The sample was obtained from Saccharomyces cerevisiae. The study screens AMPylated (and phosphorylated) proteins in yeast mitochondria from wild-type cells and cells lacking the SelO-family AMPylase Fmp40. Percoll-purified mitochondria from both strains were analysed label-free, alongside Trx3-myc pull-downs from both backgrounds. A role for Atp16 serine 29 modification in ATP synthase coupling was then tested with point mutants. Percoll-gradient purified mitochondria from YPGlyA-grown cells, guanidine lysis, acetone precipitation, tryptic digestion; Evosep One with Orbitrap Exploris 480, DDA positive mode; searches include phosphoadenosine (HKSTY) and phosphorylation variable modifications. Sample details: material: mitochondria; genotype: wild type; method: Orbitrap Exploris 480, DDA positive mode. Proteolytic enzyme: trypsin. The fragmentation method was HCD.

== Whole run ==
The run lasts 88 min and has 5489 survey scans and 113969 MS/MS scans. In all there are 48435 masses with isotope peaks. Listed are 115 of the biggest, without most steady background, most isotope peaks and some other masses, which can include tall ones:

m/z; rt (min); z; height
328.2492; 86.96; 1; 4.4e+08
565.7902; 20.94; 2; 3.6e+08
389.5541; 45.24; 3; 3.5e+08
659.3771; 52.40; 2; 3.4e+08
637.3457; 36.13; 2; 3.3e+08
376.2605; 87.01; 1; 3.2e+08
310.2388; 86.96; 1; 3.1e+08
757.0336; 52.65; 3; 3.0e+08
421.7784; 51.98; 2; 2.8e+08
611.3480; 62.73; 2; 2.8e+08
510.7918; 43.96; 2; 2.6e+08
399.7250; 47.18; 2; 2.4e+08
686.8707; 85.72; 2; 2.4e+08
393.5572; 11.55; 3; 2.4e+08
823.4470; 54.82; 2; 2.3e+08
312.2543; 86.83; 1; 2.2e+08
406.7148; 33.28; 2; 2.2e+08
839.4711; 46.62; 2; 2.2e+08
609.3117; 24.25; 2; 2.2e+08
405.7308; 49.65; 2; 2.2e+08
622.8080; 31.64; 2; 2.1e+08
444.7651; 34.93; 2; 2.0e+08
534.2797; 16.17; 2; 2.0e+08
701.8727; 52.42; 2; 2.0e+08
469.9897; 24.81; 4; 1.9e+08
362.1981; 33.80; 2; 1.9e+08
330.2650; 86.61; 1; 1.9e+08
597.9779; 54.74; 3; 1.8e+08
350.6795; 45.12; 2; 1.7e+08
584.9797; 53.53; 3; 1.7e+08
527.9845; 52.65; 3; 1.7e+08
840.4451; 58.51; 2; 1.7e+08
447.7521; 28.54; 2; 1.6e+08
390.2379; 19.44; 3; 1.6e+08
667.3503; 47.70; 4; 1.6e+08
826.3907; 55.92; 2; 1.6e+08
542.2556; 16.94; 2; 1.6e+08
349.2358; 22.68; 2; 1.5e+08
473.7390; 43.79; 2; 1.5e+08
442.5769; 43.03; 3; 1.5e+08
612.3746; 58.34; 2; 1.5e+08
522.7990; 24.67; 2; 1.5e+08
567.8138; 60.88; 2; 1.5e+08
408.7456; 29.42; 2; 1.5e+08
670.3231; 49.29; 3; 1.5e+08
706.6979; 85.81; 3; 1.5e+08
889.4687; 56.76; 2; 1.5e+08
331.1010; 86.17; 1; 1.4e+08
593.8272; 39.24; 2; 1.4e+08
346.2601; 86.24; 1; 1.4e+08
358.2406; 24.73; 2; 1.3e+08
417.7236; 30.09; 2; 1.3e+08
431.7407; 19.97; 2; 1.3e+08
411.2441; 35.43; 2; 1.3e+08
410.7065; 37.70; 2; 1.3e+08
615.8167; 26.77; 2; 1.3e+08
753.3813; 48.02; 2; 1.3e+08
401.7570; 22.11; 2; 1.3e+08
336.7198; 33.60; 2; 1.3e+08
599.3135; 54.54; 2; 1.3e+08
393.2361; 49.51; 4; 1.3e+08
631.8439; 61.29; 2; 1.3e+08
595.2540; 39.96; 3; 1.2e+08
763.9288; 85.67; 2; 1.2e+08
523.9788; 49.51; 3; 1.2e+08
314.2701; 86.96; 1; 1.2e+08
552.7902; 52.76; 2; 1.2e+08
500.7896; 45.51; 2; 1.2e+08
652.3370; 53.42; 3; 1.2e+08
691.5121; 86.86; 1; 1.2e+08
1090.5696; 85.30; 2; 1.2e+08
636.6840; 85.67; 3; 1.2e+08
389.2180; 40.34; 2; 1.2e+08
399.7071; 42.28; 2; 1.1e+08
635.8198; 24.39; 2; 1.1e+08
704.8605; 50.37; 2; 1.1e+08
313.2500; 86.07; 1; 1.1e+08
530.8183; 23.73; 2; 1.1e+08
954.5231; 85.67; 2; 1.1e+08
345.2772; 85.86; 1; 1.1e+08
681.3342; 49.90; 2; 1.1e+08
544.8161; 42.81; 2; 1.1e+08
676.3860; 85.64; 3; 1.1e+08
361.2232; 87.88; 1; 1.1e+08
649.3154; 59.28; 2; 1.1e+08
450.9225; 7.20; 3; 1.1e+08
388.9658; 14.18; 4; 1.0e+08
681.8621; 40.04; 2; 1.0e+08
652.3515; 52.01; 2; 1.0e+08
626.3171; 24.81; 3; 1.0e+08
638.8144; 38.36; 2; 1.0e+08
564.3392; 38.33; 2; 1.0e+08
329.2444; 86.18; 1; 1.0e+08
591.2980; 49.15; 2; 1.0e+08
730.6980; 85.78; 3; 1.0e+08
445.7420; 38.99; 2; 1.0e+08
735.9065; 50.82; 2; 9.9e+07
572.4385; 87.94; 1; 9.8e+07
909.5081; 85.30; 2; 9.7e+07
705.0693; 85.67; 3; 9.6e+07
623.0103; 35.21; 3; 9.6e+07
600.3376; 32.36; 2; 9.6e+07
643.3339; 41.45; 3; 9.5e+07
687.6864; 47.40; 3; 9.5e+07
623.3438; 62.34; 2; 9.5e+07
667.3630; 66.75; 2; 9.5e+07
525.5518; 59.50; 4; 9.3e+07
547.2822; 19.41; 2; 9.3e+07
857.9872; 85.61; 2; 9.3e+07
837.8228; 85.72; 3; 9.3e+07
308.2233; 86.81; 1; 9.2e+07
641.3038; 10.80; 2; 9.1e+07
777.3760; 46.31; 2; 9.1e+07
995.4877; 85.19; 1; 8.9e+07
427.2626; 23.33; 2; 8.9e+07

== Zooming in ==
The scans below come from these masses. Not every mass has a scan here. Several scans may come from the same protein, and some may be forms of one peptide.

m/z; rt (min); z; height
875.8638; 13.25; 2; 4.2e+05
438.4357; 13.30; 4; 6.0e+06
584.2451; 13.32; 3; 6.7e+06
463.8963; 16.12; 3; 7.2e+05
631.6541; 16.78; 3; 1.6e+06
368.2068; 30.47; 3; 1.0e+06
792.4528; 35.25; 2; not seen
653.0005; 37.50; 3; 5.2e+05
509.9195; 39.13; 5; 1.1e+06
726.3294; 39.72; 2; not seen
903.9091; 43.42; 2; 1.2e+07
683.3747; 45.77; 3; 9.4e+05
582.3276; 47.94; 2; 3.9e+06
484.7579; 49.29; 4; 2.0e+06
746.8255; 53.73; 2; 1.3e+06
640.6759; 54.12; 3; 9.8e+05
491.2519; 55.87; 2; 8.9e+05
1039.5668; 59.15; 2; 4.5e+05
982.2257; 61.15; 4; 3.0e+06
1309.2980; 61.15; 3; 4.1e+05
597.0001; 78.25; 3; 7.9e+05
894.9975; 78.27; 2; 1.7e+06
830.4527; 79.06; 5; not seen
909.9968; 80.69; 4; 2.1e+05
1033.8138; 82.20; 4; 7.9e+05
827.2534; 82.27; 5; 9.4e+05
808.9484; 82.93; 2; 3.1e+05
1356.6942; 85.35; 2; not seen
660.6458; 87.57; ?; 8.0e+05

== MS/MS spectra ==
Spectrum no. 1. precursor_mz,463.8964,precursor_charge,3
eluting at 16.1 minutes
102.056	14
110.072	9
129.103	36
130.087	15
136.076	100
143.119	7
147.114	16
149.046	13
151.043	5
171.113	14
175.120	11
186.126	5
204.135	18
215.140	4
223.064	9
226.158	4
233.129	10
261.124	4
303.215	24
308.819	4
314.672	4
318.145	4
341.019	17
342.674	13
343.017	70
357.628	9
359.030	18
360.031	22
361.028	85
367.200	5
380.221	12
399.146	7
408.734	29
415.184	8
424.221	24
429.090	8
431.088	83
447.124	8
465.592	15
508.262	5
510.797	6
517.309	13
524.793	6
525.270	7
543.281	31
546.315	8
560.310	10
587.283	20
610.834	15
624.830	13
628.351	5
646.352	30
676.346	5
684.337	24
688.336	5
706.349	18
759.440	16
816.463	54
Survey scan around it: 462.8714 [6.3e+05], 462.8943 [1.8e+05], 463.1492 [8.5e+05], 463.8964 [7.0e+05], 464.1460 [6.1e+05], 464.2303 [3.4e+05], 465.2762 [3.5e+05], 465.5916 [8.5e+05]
Ranking:
* KPTSEYPYGYGK [99%]
Marked peaks: 102.056 [immonium E], 129.103 [y1-H2O], 130.087 [y1-NH3], 136.076 [immonium Y], 147.114 [y1], 186.126 [y2-H2O], 204.135 [y2], 226.158 [b2], 318.145 [internal PYG], 342.674 [y6(2+)], 367.200 [y3], 415.184 [internal PTSE], 424.221 [y4], 525.270 [b5-H2O], 543.281 [b5], 587.283 [y5], 684.337 [y6], 688.336 [b6-H2O], 706.349 [b6]

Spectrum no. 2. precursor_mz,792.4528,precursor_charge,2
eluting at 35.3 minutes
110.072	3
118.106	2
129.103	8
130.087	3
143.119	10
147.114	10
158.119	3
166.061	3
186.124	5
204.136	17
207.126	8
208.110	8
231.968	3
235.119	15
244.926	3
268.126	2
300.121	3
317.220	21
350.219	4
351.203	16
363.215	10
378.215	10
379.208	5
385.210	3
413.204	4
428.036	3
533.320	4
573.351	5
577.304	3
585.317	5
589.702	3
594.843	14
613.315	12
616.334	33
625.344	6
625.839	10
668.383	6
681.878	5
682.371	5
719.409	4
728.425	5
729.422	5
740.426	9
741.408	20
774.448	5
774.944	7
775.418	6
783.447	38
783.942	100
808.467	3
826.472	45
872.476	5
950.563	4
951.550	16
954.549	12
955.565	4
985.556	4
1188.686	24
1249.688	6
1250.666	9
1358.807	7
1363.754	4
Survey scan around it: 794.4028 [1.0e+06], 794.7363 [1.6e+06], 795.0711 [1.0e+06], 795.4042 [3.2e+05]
Ranking:
* QPGLPHKPLPSDLGK [99%]
Marked peaks: 110.072 [immonium H], 129.103 [y1-H2O], 130.087 [y1-NH3], 147.114 [y1], 186.124 [y2-H2O], 204.136 [y2], 207.126 [internal PH-CO], 208.110 [b2-H2O], 235.119 [internal PH], 300.121 [internal PSD], 317.220 [y3], 363.215 [internal PHK], 378.215 [b4-H2O], 413.204 [internal LPSD], 533.320 [b10(2+)], 573.351 [internal PHKPL], 594.843 [y11(2+)], 613.315 [b6-NH3], 616.334 [y6], 625.344 [b12-H2O(2+)], 625.839 [b12-NH3(2+)], 681.878 [b13-H2O(2+)], 682.371 [b13-NH3(2+)], 719.409 [b14(2+)], 728.425 [y14(2+)], 729.422 [y7], 740.426 [b7-H2O], 741.408 [b7-NH3], 783.447 [precursor-H2O(2+)], 783.942 [precursor-NH3(2+)], 808.467 [y8-H2O], 826.472 [y8], 950.563 [b9-H2O], 951.550 [b9-NH3], 1188.686 [y11], 1249.688 [b12-H2O], 1250.666 [b12-NH3], 1358.807 [y13], 1363.754 [b13-NH3]

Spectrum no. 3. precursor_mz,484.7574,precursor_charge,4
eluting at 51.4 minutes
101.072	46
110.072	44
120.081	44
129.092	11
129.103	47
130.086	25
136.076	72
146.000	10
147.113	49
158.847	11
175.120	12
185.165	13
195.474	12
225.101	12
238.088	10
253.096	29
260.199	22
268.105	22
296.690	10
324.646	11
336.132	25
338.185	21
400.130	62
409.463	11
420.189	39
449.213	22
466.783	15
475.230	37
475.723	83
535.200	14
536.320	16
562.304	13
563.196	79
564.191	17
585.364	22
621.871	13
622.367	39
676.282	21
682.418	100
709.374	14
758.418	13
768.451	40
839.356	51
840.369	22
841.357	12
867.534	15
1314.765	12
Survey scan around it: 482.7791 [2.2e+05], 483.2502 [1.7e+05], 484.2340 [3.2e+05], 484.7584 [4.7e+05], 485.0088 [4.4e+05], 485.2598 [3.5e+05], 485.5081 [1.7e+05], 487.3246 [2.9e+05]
Ranking:
* DHM(+15.99)YLQLSHLPPEVLK [99%]
Marked peaks: 101.072 [immonium Q], 110.072 [immonium H], 129.103 [y1-H2O], 130.086 [y1-NH3], 136.076 [immonium Y], 147.113 [y1], 225.101 [a2], 253.096 [b2], 260.199 [y2], 336.132 [b3-CH4SO], 338.185 [internal LSH], 400.130 [b3], 466.783 [y8(2+)], 535.200 [a4], 563.196 [b4], 585.364 [y5], 621.871 [y11-H2O(2+)], 622.367 [y11-NH3(2+)], 676.282 [b5], 682.418 [y6]

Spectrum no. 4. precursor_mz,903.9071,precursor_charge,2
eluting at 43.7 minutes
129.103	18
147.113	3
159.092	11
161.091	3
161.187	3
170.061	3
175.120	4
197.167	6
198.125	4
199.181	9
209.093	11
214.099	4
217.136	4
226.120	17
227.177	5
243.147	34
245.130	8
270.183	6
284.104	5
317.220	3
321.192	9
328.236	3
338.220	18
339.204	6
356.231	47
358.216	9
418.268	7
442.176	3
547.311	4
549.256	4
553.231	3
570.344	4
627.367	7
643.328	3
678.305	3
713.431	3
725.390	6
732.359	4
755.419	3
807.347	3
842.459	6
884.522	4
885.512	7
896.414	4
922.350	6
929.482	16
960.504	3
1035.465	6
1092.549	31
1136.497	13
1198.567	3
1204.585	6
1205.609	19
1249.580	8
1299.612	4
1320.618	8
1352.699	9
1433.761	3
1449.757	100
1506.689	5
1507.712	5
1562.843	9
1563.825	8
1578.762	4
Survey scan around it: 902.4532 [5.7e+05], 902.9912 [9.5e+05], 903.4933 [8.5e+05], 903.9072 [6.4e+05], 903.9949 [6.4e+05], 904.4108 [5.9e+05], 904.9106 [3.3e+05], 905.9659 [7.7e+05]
Ranking:
* WNGEALTIDEETGEDK [90%]
Marked peaks: 129.103 [y1-H2O], 147.113 [y1], 159.092 [immonium W], 284.104 [b2-NH3], 549.256 [y5], 678.305 [y6], 807.347 [y7], 922.350 [y8], 1035.465 [y9], 1136.497 [y10], 1249.580 [y11], 1320.618 [y12], 1506.689 [y14]

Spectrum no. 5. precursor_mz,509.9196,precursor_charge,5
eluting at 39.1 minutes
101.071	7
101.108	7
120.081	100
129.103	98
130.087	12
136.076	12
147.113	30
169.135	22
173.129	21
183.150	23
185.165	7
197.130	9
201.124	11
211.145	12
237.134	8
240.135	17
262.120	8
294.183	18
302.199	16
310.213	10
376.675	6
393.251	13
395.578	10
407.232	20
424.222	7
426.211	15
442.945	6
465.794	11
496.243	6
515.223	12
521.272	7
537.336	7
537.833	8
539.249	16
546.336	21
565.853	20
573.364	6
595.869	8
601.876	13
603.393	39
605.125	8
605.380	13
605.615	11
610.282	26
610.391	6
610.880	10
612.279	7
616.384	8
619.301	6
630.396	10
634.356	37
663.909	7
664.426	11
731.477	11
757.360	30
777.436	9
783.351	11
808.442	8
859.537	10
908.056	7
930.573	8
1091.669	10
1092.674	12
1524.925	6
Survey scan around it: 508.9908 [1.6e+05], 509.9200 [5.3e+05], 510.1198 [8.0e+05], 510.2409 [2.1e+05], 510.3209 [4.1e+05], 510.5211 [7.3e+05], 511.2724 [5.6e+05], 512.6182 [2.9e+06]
Ranking:
* KPLIRPTIGKDPVSLAQKPIVFK [90%]
Marked peaks: 101.071 [immonium Q], 101.108 [a1], 120.081 [immonium F], 129.103 [y1-H2O], 130.087 [y1-NH3], 147.113 [y1], 197.130 [y3(2+)], 294.183 [y2], 302.199 [y5(2+)], 310.213 [internal PIV], 393.251 [y3], 442.945 [y12(3+)], 465.794 [y8(2+)], 565.853 [y10(2+)], 601.876 [b11-NH3(2+)], 603.393 [y5], 610.391 [b11(2+)], 663.909 [y12(2+)], 731.477 [y6], 859.537 [y7], 908.056 [b17(2+)], 930.573 [y8]

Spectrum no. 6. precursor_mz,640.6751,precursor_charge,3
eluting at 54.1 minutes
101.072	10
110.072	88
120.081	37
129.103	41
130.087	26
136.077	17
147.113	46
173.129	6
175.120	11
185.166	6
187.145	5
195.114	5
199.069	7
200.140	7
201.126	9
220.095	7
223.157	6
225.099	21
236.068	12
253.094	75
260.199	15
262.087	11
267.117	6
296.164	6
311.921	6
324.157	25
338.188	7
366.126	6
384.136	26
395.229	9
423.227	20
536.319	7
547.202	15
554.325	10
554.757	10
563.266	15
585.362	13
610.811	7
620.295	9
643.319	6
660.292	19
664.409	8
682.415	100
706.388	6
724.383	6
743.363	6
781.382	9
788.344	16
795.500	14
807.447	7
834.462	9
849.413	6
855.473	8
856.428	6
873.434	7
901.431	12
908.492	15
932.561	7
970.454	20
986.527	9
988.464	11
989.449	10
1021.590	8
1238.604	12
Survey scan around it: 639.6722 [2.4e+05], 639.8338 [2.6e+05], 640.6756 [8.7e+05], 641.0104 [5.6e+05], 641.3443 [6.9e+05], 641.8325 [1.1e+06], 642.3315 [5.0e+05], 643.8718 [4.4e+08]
Relative to scan 3, this peptide measures about 16.00 Da lighter. The peaks in common include that scan's b2, y1, y2, y5 and y6. Shifted by that mass: scan 3's b3 to 384.136, b4 to 547.202, b5 to 660.292.
Ranking:
* DHMYLQLSHLPPEVLK [99%]
Marked peaks: 101.072 [immonium Q], 110.072 [immonium H], 129.103 [y1-H2O], 130.087 [y1-NH3], 136.077 [immonium Y], 147.113 [y1], 173.129 [internal LS-CO], 195.114 [internal PP], 201.126 [internal LS], 225.099 [a2], 253.094 [b2], 260.199 [y2], 324.157 [internal PPE], 366.126 [b3-H2O], 384.136 [b3], 423.227 [internal PPEV], 547.202 [b4], 554.757 [b9-NH3(2+)], 563.266 [b9(2+)], 585.362 [y5], 660.292 [b5], 664.409 [y6-H2O], 682.415 [y6], 781.382 [b13(2+)], 788.344 [b6], 795.500 [y7], 834.462 [y14(2+)], 873.434 [a7], 901.431 [b7], 932.561 [y8], 970.454 [b8-H2O], 988.464 [b8], 1238.604 [b10]

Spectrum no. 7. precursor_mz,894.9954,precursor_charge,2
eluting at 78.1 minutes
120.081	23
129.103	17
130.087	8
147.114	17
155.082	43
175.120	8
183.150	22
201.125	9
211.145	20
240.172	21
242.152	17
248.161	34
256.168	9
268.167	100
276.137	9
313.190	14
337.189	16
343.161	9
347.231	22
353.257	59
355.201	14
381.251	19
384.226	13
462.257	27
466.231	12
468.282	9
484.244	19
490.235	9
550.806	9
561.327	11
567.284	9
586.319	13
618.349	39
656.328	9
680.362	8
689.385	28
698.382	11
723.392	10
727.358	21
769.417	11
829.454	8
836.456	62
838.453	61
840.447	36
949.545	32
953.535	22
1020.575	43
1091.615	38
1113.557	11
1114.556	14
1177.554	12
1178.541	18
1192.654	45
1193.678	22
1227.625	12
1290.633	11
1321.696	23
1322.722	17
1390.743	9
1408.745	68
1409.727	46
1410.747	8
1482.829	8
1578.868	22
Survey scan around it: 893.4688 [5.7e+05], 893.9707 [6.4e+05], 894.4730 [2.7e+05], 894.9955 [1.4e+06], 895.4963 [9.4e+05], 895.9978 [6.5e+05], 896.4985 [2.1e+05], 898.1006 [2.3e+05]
Ranking:
* LPGISETAAIFAGVDVTK [99%]
Marked peaks: 120.081 [immonium F], 129.103 [y1-H2O], 130.087 [y1-NH3], 147.114 [y1], 155.082 [internal PG], 183.150 [a2], 201.125 [internal IS], 211.145 [b2], 240.172 [a3], 248.161 [y2], 256.168 [internal AAI], 268.167 [b3], 276.137 [internal FAG], 343.161 [internal AGVD], 347.231 [y3], 353.257 [a4], 355.201 [internal PGIS], 381.251 [b4], 462.257 [y4], 468.282 [b5], 484.244 [internal PGISE], 561.327 [y5], 618.349 [y6], 680.362 [b7-H2O], 689.385 [y7], 698.382 [b7], 769.417 [b8], 829.454 [y17-H2O(2+)], 836.456 [y8], 838.453 [y17(2+)], 840.447 [b9], 949.545 [y9], 953.535 [b10], 1020.575 [y10], 1091.615 [y11], 1192.654 [y12], 1321.696 [y13], 1390.743 [y14-H2O], 1408.745 [y14]

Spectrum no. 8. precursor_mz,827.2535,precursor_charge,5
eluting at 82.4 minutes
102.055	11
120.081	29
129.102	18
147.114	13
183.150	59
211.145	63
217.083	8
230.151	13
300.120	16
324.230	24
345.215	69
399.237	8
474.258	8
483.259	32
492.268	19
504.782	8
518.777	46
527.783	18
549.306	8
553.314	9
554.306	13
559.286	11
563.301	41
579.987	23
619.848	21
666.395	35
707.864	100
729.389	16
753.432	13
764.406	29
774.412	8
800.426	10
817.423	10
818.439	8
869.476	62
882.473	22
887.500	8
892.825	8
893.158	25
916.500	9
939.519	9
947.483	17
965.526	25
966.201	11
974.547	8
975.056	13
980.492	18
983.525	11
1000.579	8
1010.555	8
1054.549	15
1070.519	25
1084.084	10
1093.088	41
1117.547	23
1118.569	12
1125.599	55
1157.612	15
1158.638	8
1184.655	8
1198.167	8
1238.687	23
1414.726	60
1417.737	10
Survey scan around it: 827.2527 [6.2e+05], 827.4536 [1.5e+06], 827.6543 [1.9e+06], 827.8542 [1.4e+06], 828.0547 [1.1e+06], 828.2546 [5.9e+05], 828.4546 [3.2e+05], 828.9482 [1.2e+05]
Ranking:
* ERLPGISETAAIFAGVDVTKEPIPIIPTVHYNMGGIPTK [99%]
Marked peaks: 102.055 [a1], 120.081 [immonium F], 129.102 [y1-H2O], 147.114 [y1], 183.150 [internal LP-CO], 211.145 [internal LP], 217.083 [internal SE], 230.151 [y2-H2O], 324.230 [internal IPI], 345.215 [y3], 399.237 [b3], 483.259 [b9-H2O(2+)], 492.268 [b9(2+)], 518.777 [b10-H2O(2+)], 527.783 [b10(2+)], 553.314 [b5], 559.286 [y10(2+)], 563.301 [b11(2+)], 579.987 [y16(3+)], 619.848 [b12(2+)], 666.395 [b6], 707.864 [y13(2+)], 753.432 [b7], 764.406 [y14(2+)], 817.423 [y8], 869.476 [y16(2+)], 882.473 [b8], 892.825 [y25(3+)], 916.500 [y26(3+)], 965.526 [y27(3+)], 974.547 [y18(2+)], 975.056 [y18(2+) M+1], 980.492 [y9], 983.525 [b9], 1054.549 [b10], 1084.084 [b21-H2O(2+)], 1093.088 [b21(2+)], 1117.547 [y10], 1125.599 [b11], 1198.167 [b23(2+)], 1238.687 [b12], 1414.726 [y13]

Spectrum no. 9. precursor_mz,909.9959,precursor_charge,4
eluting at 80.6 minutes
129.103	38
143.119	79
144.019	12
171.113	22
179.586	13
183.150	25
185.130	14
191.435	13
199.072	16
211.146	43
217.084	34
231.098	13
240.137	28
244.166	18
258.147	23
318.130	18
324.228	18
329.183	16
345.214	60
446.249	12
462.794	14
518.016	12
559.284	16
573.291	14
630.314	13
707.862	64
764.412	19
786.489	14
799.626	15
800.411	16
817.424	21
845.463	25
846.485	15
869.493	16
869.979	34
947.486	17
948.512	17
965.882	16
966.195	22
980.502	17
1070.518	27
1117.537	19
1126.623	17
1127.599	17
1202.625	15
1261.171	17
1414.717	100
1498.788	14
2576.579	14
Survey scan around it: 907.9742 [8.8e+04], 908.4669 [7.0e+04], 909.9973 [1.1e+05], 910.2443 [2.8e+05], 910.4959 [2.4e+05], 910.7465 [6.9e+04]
Compared with scan 8, the neutral mass is about 495.28 Da lighter. Shared peaks include that scan's y3, y8, y9, y10, y10(2+), y13, y13(2+) and y14(2+). Shifted by that mass: that scan's b6 to 171.113 (b2 here), b7 to 258.147 (b3 here), b11 to 630.314 (b7 here).
Ranking:
* GISETAAIFAGVDVTKEPIPIIPTVHYNMGGIPTK [90%]
Marked peaks: 129.103 [y1-H2O], 143.119 [a2], 171.113 [b2], 183.150 [internal PI-CO], 185.130 [internal AI], 199.072 [internal SE-H2O], 211.146 [internal PI], 217.084 [internal SE], 231.098 [internal ET], 240.137 [b3-H2O], 258.147 [b3], 318.130 [internal SET], 324.228 [internal IPI], 345.214 [y3], 559.284 [y10(2+)], 630.314 [b7], 707.862 [y13(2+)], 764.412 [y14(2+)], 800.411 [y8-NH3], 817.424 [y8], 980.502 [y9], 1117.537 [y10], 1414.717 [y13]

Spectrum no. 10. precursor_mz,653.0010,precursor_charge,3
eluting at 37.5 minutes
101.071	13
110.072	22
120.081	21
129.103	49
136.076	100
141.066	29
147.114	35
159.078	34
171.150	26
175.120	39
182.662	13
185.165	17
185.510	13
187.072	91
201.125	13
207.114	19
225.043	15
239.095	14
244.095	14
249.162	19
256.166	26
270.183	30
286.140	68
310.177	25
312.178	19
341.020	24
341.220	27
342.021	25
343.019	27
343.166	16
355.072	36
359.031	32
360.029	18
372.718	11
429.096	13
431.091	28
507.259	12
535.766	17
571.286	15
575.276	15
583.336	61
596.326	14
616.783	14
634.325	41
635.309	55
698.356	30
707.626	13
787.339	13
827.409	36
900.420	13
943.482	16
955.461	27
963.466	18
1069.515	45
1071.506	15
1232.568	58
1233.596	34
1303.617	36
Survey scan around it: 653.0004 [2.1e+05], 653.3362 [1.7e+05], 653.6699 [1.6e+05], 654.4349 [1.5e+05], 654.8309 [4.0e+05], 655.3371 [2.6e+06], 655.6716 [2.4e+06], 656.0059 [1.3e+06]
Ranking:
* GEVVGVIAYNQEDGTIHR [99%]
Marked peaks: 101.071 [immonium Q], 110.072 [immonium H], 136.076 [immonium Y], 159.078 [a2], 175.120 [y1], 187.072 [b2], 256.166 [internal VVG], 270.183 [internal GVI], 286.140 [b3], 312.178 [y2], 341.220 [internal GVIA], 583.336 [y5], 616.783 [y10(2+)], 698.356 [y6], 827.409 [y7], 955.461 [y8], 1069.515 [y9], 1232.568 [y10], 1303.617 [y11]

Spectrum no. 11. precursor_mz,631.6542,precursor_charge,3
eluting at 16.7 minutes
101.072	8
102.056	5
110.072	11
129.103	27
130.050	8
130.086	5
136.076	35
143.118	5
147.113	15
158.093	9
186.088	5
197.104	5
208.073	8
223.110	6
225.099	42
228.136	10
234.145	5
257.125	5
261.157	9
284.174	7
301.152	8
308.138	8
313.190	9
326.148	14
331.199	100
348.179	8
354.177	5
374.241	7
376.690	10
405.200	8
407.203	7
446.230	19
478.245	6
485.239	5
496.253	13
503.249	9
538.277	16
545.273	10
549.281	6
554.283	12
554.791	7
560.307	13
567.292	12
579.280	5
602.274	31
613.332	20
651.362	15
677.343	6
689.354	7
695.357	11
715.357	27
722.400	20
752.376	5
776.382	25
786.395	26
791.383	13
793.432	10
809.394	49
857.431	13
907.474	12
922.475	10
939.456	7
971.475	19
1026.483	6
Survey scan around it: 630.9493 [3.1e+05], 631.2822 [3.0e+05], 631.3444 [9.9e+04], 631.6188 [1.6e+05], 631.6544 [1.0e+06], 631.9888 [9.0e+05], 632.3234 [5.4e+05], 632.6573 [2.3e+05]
Ranking:
* SHTVAAQGGINAALGNM(+15.99)HK [99%]
Marked peaks: 101.072 [immonium Q], 110.072 [immonium H], 129.103 [y1-H2O], 130.086 [y1-NH3], 147.113 [y1], 158.093 [internal QG-CO], 186.088 [internal QG], 197.104 [a2], 225.099 [b2], 228.136 [internal IN], 257.125 [internal AQG], 284.174 [y2], 308.138 [b3-H2O], 313.190 [internal AALG], 326.148 [b3], 348.179 [b7(2+)], 376.690 [b8(2+)], 405.200 [b9(2+)], 407.203 [b4-H2O], 478.245 [b5-H2O], 496.253 [b5], 538.277 [y5-CH4SO], 545.273 [b12-H2O(2+)], 549.281 [b6-H2O], 554.283 [b12(2+)], 567.292 [b6], 602.274 [y5], 651.362 [y6-CH4SO], 677.343 [b7-H2O], 695.357 [b7], 715.357 [y6], 722.400 [y7-CH4SO], 752.376 [b8], 786.395 [y7], 791.383 [b9-H2O], 793.432 [y8-CH4SO], 809.394 [b9], 857.431 [y8], 907.474 [y9-CH4SO], 922.475 [b10], 971.475 [y9]

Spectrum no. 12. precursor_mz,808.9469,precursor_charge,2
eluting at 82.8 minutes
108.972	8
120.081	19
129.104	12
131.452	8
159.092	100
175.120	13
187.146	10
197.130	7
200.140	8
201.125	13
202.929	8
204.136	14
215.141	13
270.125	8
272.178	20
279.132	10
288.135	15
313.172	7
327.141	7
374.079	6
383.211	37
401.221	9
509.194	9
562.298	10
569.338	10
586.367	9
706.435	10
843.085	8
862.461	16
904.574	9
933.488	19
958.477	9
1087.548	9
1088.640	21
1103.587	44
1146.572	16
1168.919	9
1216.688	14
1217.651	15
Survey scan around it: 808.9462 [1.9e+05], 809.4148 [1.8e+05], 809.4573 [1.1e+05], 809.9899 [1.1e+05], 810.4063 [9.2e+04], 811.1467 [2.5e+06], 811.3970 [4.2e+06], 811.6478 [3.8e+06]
Ranking:
* ITWIGLASNVGMAVGK [90%]
Marked peaks: 129.104 [y1-H2O], 159.092 [immonium W], 187.146 [a2], 197.130 [b2-H2O], 204.136 [y2], 215.141 [b2], 270.125 [internal TW-H2O], 288.135 [internal TW], 383.211 [b3-H2O], 401.221 [b3], 562.298 [y6], 862.461 [y9], 933.488 [y10], 1103.587 [y12], 1216.688 [y13]

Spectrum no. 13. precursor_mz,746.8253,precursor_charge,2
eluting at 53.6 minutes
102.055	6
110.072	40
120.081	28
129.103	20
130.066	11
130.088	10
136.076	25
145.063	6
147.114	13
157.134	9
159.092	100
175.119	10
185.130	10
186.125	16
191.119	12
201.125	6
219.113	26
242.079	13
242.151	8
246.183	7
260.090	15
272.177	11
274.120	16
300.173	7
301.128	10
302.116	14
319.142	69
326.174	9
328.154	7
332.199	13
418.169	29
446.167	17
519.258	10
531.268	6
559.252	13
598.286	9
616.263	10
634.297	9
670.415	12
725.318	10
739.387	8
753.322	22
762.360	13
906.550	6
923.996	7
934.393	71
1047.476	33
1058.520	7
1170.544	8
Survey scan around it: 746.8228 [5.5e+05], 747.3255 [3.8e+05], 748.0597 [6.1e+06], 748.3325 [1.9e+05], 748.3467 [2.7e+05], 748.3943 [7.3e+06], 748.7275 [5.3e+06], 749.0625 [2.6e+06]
Ranking:
* GSDWLGDQDSIHY [99%]
Marked peaks: 110.072 [immonium H], 136.076 [immonium Y], 145.063 [b2], 159.092 [immonium W], 201.125 [internal SI], 242.079 [b3-H2O], 260.090 [b3], 272.177 [internal WL-CO], 274.120 [internal DW-CO], 300.173 [internal WL], 301.128 [y2-H2O], 302.116 [internal DW], 319.142 [y2], 446.167 [b4], 519.258 [y4], 559.252 [b5], 934.393 [y8], 1047.476 [y9]

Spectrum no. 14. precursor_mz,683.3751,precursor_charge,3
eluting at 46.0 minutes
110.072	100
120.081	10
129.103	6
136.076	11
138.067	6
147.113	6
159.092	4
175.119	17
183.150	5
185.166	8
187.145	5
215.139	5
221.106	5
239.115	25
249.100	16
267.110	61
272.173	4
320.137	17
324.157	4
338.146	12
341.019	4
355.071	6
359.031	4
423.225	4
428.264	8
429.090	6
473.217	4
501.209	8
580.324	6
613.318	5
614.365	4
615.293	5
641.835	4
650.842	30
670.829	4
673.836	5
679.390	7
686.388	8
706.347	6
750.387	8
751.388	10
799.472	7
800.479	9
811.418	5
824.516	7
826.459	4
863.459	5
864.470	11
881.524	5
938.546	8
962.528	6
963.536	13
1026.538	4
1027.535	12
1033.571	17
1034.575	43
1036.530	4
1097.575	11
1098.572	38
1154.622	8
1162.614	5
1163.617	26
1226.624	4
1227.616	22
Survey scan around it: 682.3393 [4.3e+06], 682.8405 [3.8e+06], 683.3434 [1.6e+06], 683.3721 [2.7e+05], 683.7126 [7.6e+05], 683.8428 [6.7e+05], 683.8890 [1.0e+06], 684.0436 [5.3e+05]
Ranking:
* KDHMYLQLSHLPPEVLK [60%]
Marked peaks: 110.072 [immonium H], 129.103 [y1-H2O], 136.076 [immonium Y], 147.113 [y1], 338.146 [b5(2+)]

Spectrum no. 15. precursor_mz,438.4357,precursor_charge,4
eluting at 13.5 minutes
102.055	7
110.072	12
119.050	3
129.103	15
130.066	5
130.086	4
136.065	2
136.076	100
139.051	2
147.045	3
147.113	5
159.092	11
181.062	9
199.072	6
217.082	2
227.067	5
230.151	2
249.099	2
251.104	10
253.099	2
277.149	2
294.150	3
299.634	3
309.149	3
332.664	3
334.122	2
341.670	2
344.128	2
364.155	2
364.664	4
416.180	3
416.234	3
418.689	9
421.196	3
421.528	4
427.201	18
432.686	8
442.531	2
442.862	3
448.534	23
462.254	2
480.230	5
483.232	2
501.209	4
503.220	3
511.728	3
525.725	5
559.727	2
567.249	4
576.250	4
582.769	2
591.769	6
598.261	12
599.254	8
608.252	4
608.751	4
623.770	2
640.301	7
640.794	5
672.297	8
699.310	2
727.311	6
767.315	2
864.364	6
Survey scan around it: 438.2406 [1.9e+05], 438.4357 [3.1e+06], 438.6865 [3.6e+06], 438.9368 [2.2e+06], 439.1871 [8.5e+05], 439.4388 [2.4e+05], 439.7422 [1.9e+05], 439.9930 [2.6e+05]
Ranking:
* EDYPNRDDEHWM(+15.99)K [99%]
Marked peaks: 102.055 [a1], 110.072 [immonium H], 129.103 [y1-H2O], 130.086 [y1-NH3], 136.076 [immonium Y], 147.113 [y1], 159.092 [immonium W], 217.082 [a2], 227.067 [b2-H2O], 230.151 [y2-CH4SO], 277.149 [y4-CH4SO(2+)], 294.150 [y2], 309.149 [y4(2+)], 334.122 [internal WM(+15.99)], 364.664 [y5-H2O(2+)], 416.180 [y9(3+)], 416.234 [y3-CH4SO], 448.534 [y10(3+)], 480.230 [y3], 483.232 [internal PNRD], 501.209 [internal NRDD], 591.769 [y9-CH4SO(2+)], 598.261 [internal PNRDD], 623.770 [y9(2+)], 640.301 [y10-CH4SO(2+)], 672.297 [y10(2+)]

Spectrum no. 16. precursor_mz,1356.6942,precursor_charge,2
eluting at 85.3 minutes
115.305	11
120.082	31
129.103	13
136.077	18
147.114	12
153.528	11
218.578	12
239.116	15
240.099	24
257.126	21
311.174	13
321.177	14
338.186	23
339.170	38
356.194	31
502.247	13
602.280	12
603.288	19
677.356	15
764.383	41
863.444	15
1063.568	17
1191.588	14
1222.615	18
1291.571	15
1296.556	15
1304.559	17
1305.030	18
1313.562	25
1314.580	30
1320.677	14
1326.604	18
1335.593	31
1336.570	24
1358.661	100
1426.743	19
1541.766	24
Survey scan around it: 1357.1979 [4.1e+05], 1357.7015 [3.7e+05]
Ranking:
* QQVYTPLTQIDFSQSLVSQLDSSK [90%]
Marked peaks: 120.082 [immonium F], 129.103 [y1-H2O], 136.077 [immonium Y], 147.114 [y1], 239.116 [b2-H2O], 240.099 [b2-NH3], 257.126 [b2], 321.177 [y3], 338.186 [b3-H2O], 339.170 [b3-NH3], 356.194 [b3], 603.288 [b5-NH3], 677.356 [y6], 764.383 [y7], 863.444 [y8], 1063.568 [y10]

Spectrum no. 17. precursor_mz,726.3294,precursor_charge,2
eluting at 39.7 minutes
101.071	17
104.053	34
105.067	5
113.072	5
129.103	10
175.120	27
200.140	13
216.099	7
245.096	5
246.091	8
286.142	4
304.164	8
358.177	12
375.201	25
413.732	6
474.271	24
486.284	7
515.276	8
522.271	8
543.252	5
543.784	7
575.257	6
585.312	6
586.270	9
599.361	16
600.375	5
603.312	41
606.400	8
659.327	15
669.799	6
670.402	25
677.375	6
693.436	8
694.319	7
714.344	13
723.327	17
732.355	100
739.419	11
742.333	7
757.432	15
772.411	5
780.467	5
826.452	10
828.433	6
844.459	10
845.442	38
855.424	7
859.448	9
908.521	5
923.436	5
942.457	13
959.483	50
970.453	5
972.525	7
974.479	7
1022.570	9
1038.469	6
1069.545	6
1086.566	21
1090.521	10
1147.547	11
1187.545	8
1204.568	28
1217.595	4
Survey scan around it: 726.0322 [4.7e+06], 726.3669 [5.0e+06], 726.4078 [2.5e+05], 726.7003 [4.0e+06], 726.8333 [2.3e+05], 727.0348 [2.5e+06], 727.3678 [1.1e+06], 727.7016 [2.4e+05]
Ranking:
* LGDQDSIHYM(+15.99)TR [75%]
Marked peaks: 101.071 [immonium Q], 104.053 [immonium M], 175.120 [y1], 286.142 [b3], 522.271 [y4-CH4SO], 575.257 [y9-NH3(2+)], 586.270 [y4], 659.327 [y5-CH4SO], 669.799 [y11(2+)], 723.327 [y5], 772.411 [y6-CH4SO], 859.448 [y7-CH4SO], 923.436 [y7], 974.479 [y8-CH4SO], 1038.469 [y8]

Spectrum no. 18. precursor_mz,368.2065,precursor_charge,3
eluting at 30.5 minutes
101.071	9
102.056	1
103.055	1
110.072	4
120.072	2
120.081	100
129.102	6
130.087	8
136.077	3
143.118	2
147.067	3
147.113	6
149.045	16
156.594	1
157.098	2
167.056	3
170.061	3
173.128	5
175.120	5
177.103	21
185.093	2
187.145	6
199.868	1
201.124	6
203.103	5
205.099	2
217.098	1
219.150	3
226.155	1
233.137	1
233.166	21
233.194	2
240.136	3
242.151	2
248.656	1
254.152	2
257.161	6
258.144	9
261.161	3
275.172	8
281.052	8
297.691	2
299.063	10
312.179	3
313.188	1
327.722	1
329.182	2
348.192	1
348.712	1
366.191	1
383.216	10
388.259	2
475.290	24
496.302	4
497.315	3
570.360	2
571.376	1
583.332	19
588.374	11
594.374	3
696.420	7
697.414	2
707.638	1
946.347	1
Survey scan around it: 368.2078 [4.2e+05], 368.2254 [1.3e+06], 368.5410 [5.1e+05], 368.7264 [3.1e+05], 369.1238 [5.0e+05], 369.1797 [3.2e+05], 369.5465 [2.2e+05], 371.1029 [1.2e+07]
Ranking:
* GFTTISIAHR [99%]
Marked peaks: 110.072 [immonium H], 120.081 [immonium F], 156.594 [y2(2+)], 173.128 [internal IS-CO], 175.120 [y1], 177.103 [a2], 185.093 [internal TT-H2O], 201.124 [internal IS], 203.103 [internal TT], 205.099 [b2], 248.656 [y4(2+)], 312.179 [y2], 348.712 [y6(2+)], 366.191 [y3-NH3], 383.216 [y3], 496.302 [y4], 583.332 [y5], 696.420 [y6]

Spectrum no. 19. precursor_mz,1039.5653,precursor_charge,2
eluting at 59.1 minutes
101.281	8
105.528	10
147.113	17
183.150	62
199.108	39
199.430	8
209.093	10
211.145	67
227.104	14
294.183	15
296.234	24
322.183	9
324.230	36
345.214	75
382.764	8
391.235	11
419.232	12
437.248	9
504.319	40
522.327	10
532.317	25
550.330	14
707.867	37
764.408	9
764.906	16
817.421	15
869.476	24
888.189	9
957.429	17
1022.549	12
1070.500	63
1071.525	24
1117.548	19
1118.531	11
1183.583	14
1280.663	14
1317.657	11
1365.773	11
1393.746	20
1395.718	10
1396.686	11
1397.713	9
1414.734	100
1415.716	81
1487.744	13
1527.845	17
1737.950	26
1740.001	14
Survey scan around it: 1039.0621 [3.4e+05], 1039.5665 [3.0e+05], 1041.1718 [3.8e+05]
Ranking:
* EPIPIIPTVHYNMGGIPTK isolated at M+1 [99%]
Marked peaks: 147.113 [y1], 183.150 [internal PI-CO], 199.108 [a2], 209.093 [b2-H2O], 211.145 [internal PI], 227.104 [b2], 322.183 [b3-H2O], 324.230 [internal IPI], 345.214 [y3], 419.232 [b4-H2O], 437.248 [b4], 532.317 [b5-H2O], 550.330 [b5], 707.867 [y13(2+)], 764.408 [y14(2+)], 764.906 [y14(2+) M+1], 817.421 [y8], 869.476 [y16(2+)], 1117.548 [y10], 1317.657 [y12], 1396.686 [y13-H2O], 1397.713 [y13-NH3], 1414.734 [y13], 1737.950 [y16]

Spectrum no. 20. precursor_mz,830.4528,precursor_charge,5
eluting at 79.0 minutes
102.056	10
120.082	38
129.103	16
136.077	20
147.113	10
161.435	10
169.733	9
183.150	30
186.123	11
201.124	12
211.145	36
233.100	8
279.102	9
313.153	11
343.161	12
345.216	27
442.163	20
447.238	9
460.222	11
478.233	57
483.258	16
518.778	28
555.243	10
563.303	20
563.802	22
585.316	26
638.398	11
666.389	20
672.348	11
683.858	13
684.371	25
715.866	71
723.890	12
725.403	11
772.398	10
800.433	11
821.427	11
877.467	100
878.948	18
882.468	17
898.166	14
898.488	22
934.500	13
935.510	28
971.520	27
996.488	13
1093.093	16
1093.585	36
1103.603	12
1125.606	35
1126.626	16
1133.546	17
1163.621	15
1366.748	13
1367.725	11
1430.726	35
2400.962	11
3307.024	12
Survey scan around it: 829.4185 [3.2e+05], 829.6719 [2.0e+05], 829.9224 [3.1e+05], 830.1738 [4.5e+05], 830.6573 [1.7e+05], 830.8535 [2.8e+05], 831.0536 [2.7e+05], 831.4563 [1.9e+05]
Relative to scan 8, the neutral mass is about 16.00 Da heavier. The peaks in common include that scan's b6, b8, b11, b11(2+), b21(2+), y1 and y3. Shifted by that mass, divided by the ion's charge: that scan's y9 to 996.488, y10 to 1133.546, y13 to 1430.726, y13(2+) to 715.866, y14(2+) to 772.398.
Ranking:
* ERLPGISETAAIFAGVDVTKEPIPIIPTVHYNM(+15.99)GGIPTK [90%]
Marked peaks: 102.056 [a1], 120.082 [immonium F], 129.103 [y1-H2O], 136.077 [immonium Y], 147.113 [y1], 183.150 [internal LP-CO], 201.124 [internal IS], 211.145 [internal LP], 343.161 [internal AGVD], 345.216 [y3], 483.258 [b9-H2O(2+)], 518.778 [b10-H2O(2+)], 563.303 [b11(2+)], 563.802 [b11(2+) M+1], 585.316 [y16(3+)], 638.398 [a6], 666.389 [b6], 683.858 [y13-CH4SO(2+)], 684.371 [b13-H2O(2+)], 715.866 [y13(2+)], 772.398 [y14(2+)], 877.467 [y16(2+)], 882.468 [b8], 898.166 [y25(3+)], 996.488 [y9], 1093.093 [b21(2+)], 1125.606 [b11], 1133.546 [y10], 1367.725 [b13-H2O], 1430.726 [y13]

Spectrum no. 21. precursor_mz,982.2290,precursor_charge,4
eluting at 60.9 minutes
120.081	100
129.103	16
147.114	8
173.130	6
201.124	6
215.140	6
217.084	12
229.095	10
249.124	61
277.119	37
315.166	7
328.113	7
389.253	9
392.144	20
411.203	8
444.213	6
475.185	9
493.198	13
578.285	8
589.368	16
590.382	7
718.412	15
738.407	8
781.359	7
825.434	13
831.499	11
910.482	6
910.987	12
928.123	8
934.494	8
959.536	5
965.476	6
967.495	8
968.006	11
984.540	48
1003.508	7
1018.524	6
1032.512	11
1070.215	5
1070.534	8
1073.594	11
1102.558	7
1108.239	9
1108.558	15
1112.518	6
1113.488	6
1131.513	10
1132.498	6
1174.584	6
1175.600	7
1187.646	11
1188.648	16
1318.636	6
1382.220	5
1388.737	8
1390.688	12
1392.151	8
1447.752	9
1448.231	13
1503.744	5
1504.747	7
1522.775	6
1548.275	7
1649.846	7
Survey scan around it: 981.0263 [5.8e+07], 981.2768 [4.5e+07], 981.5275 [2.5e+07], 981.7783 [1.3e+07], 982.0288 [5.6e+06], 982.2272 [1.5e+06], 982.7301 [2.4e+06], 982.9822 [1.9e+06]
Ranking:
* FEDTLNNSLLSDDDKDAVDGISSSSLNNQIESLNKK [90%]
Marked peaks: 120.081 [immonium F], 129.103 [y1-H2O], 147.114 [y1], 173.130 [internal SL-CO], 201.124 [internal SL], 215.140 [internal TL], 217.084 [internal DT], 229.095 [internal NN], 249.124 [a2], 277.119 [b2], 315.166 [internal NSL], 389.253 [y3], 392.144 [b3], 444.213 [internal DTLN], 475.185 [b4-H2O], 493.198 [b4], 589.368 [y5], 718.412 [y6], 831.499 [y7], 959.536 [y8], 967.495 [y18(2+)], 1073.594 [y9], 1187.646 [y10], 1188.648 [y10 M+1]

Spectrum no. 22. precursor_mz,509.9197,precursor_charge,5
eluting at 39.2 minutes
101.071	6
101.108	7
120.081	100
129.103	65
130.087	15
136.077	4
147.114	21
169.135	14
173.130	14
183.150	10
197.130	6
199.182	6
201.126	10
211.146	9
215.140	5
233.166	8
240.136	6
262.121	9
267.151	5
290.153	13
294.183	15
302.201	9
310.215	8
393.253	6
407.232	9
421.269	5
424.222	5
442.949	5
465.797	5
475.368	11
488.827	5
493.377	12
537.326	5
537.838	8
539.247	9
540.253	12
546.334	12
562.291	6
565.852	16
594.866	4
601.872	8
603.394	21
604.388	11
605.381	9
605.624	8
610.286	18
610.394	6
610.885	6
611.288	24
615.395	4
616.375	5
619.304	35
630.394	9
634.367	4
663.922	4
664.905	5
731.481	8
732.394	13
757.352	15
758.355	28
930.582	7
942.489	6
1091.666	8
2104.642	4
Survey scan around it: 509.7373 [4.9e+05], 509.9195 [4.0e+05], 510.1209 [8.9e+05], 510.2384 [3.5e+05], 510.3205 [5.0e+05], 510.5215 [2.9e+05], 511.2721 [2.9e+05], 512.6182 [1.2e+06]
Same precursor as scan 5 and at about the same time. Shared peaks include that scan's y5, y5(2+), y6, y8, y8(2+), y10(2+), y12(2+) and y12(3+).
Ranking:
* KPLIRPTIGKDPVSLAQKPIVFK [90%]
Marked peaks: 101.071 [immonium Q], 101.108 [a1], 120.081 [immonium F], 129.103 [y1-H2O], 130.087 [y1-NH3], 147.114 [y1], 197.130 [y3(2+)], 294.183 [y2], 302.201 [y5(2+)], 310.215 [internal PIV], 393.253 [y3], 442.949 [y12(3+)], 465.797 [y8(2+)], 488.827 [b9(2+)], 565.852 [y10(2+)], 601.872 [b11-NH3(2+)], 603.394 [y5], 610.394 [b11(2+)], 615.395 [y11(2+)], 663.922 [y12(2+)], 731.481 [y6], 930.582 [y8]

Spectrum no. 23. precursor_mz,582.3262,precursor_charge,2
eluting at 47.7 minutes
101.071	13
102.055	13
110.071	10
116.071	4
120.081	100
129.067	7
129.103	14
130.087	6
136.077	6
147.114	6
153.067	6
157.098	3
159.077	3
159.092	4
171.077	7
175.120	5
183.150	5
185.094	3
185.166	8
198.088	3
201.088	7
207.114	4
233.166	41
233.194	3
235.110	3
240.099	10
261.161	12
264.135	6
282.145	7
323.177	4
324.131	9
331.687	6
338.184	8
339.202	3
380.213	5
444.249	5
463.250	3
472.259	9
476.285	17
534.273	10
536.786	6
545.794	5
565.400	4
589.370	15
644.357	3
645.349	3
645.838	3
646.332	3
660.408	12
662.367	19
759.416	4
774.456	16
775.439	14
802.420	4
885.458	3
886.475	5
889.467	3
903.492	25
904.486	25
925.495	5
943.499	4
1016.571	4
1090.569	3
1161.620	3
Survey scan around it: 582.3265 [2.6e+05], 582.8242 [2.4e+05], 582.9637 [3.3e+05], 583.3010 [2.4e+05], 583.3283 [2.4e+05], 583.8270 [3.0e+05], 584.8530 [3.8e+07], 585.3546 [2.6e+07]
Ranking:
* FLENAISTIR [99%]
Marked peaks: 102.055 [immonium E], 120.081 [immonium F], 175.120 [y1], 233.166 [a2], 261.161 [b2], 476.285 [y4], 589.370 [y5], 660.408 [y6], 774.456 [y7], 886.475 [y8-NH3], 903.492 [y8], 1016.571 [y9]

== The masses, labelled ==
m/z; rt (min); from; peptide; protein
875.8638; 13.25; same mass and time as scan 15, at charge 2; EDYPNRDDEHWM(+15.99)K; SDH1
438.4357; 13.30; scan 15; EDYPNRDDEHWM(+15.99)K; SDH1
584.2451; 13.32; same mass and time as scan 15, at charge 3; EDYPNRDDEHWM(+15.99)K; SDH1
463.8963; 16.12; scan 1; KPTSEYPYGYGK; MMT2
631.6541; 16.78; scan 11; SHTVAAQGGINAALGNM(+15.99)HK; SDH1
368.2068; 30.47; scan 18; GFTTISIAHR; MDL1
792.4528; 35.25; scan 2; QPGLPHKPLPSDLGK; SDH1
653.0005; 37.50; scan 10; GEVVGVIAYNQEDGTIHR; SDH1 (or a close relative)
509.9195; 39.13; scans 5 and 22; KPLIRPTIGKDPVSLAQKPIVFK; MDL1
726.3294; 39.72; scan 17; LGDQDSIHYM(+15.99)TR (uncertain); SDH1, if the peptide is right
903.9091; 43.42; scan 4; WNGEALTIDEETGEDK; SDH1
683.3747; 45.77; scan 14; KDHMYLQLSHLPPEVLK (uncertain); SDH1, if the peptide is right
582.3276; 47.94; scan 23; FLENAISTIR; MMT2
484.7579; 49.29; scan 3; DHM(+15.99)YLQLSHLPPEVLK; SDH1
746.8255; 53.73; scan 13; GSDWLGDQDSIHY; SDH1
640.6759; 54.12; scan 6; DHMYLQLSHLPPEVLK; SDH1
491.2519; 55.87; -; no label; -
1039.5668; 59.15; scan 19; EPIPIIPTVHYNMGGIPTK isolated at M+1; SDH1
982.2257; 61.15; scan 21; FEDTLNNSLLSDDDKDAVDGISSSSLNNQIESLNKK; MIC19
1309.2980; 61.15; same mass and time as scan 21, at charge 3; FEDTLNNSLLSDDDKDAVDGISSSSLNNQIESLNKK; MIC19
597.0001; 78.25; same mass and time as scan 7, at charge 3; LPGISETAAIFAGVDVTK; SDH1
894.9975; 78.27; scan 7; LPGISETAAIFAGVDVTK; SDH1
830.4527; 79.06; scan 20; ERLPGISETAAIFAGVDVTKEPIPIIPTVHYNM(+15.99)GGIPTK; SDH1
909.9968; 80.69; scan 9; GISETAAIFAGVDVTKEPIPIIPTVHYNMGGIPTK; SDH1
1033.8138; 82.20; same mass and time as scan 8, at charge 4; ERLPGISETAAIFAGVDVTKEPIPIIPTVHYNMGGIPTK; SDH1
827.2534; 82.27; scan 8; ERLPGISETAAIFAGVDVTKEPIPIIPTVHYNMGGIPTK; SDH1
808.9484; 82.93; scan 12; ITWIGLASNVGMAVGK; MMT2
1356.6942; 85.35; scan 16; QQVYTPLTQIDFSQSLVSQLDSSK; MIC19
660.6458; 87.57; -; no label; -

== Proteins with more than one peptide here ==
- Scans 1, 12 and 23: 3 peptides of Mitochondrial metal transporter 2 (MMT2, Q08970). These scans cover residues 132-147, 186-197 and 421-430 of its 484 residues.
- Scans 2, 3, 4, 6, 7, 8, 9, 10, 11, 13, 15, 19 and 20: 11 peptides of Succinate dehydrogenase [ubiquinone] flavoprotein subunit, mitochondrial (SDH1, Q00711). These scans cover residues 89-107, 120-132, 220-237, 353-423, 469-483 and 588-600 of its 640 residues. 1 of the peptides could also come from a close relative. Scans 14 and 17 may belong here too.
- Scans 5, 18 and 22: 2 peptides of ATP-dependent permease MDL1, mitochondrial (MDL1, P33310). These scans cover residues 413-435 and 623-632 of its 695 residues.
- Scans 16 and 21: 2 peptides of MICOS complex subunit MIC19 (MIC19, P43594). These scans cover residues 15-38 and 71-106 of its 170 residues.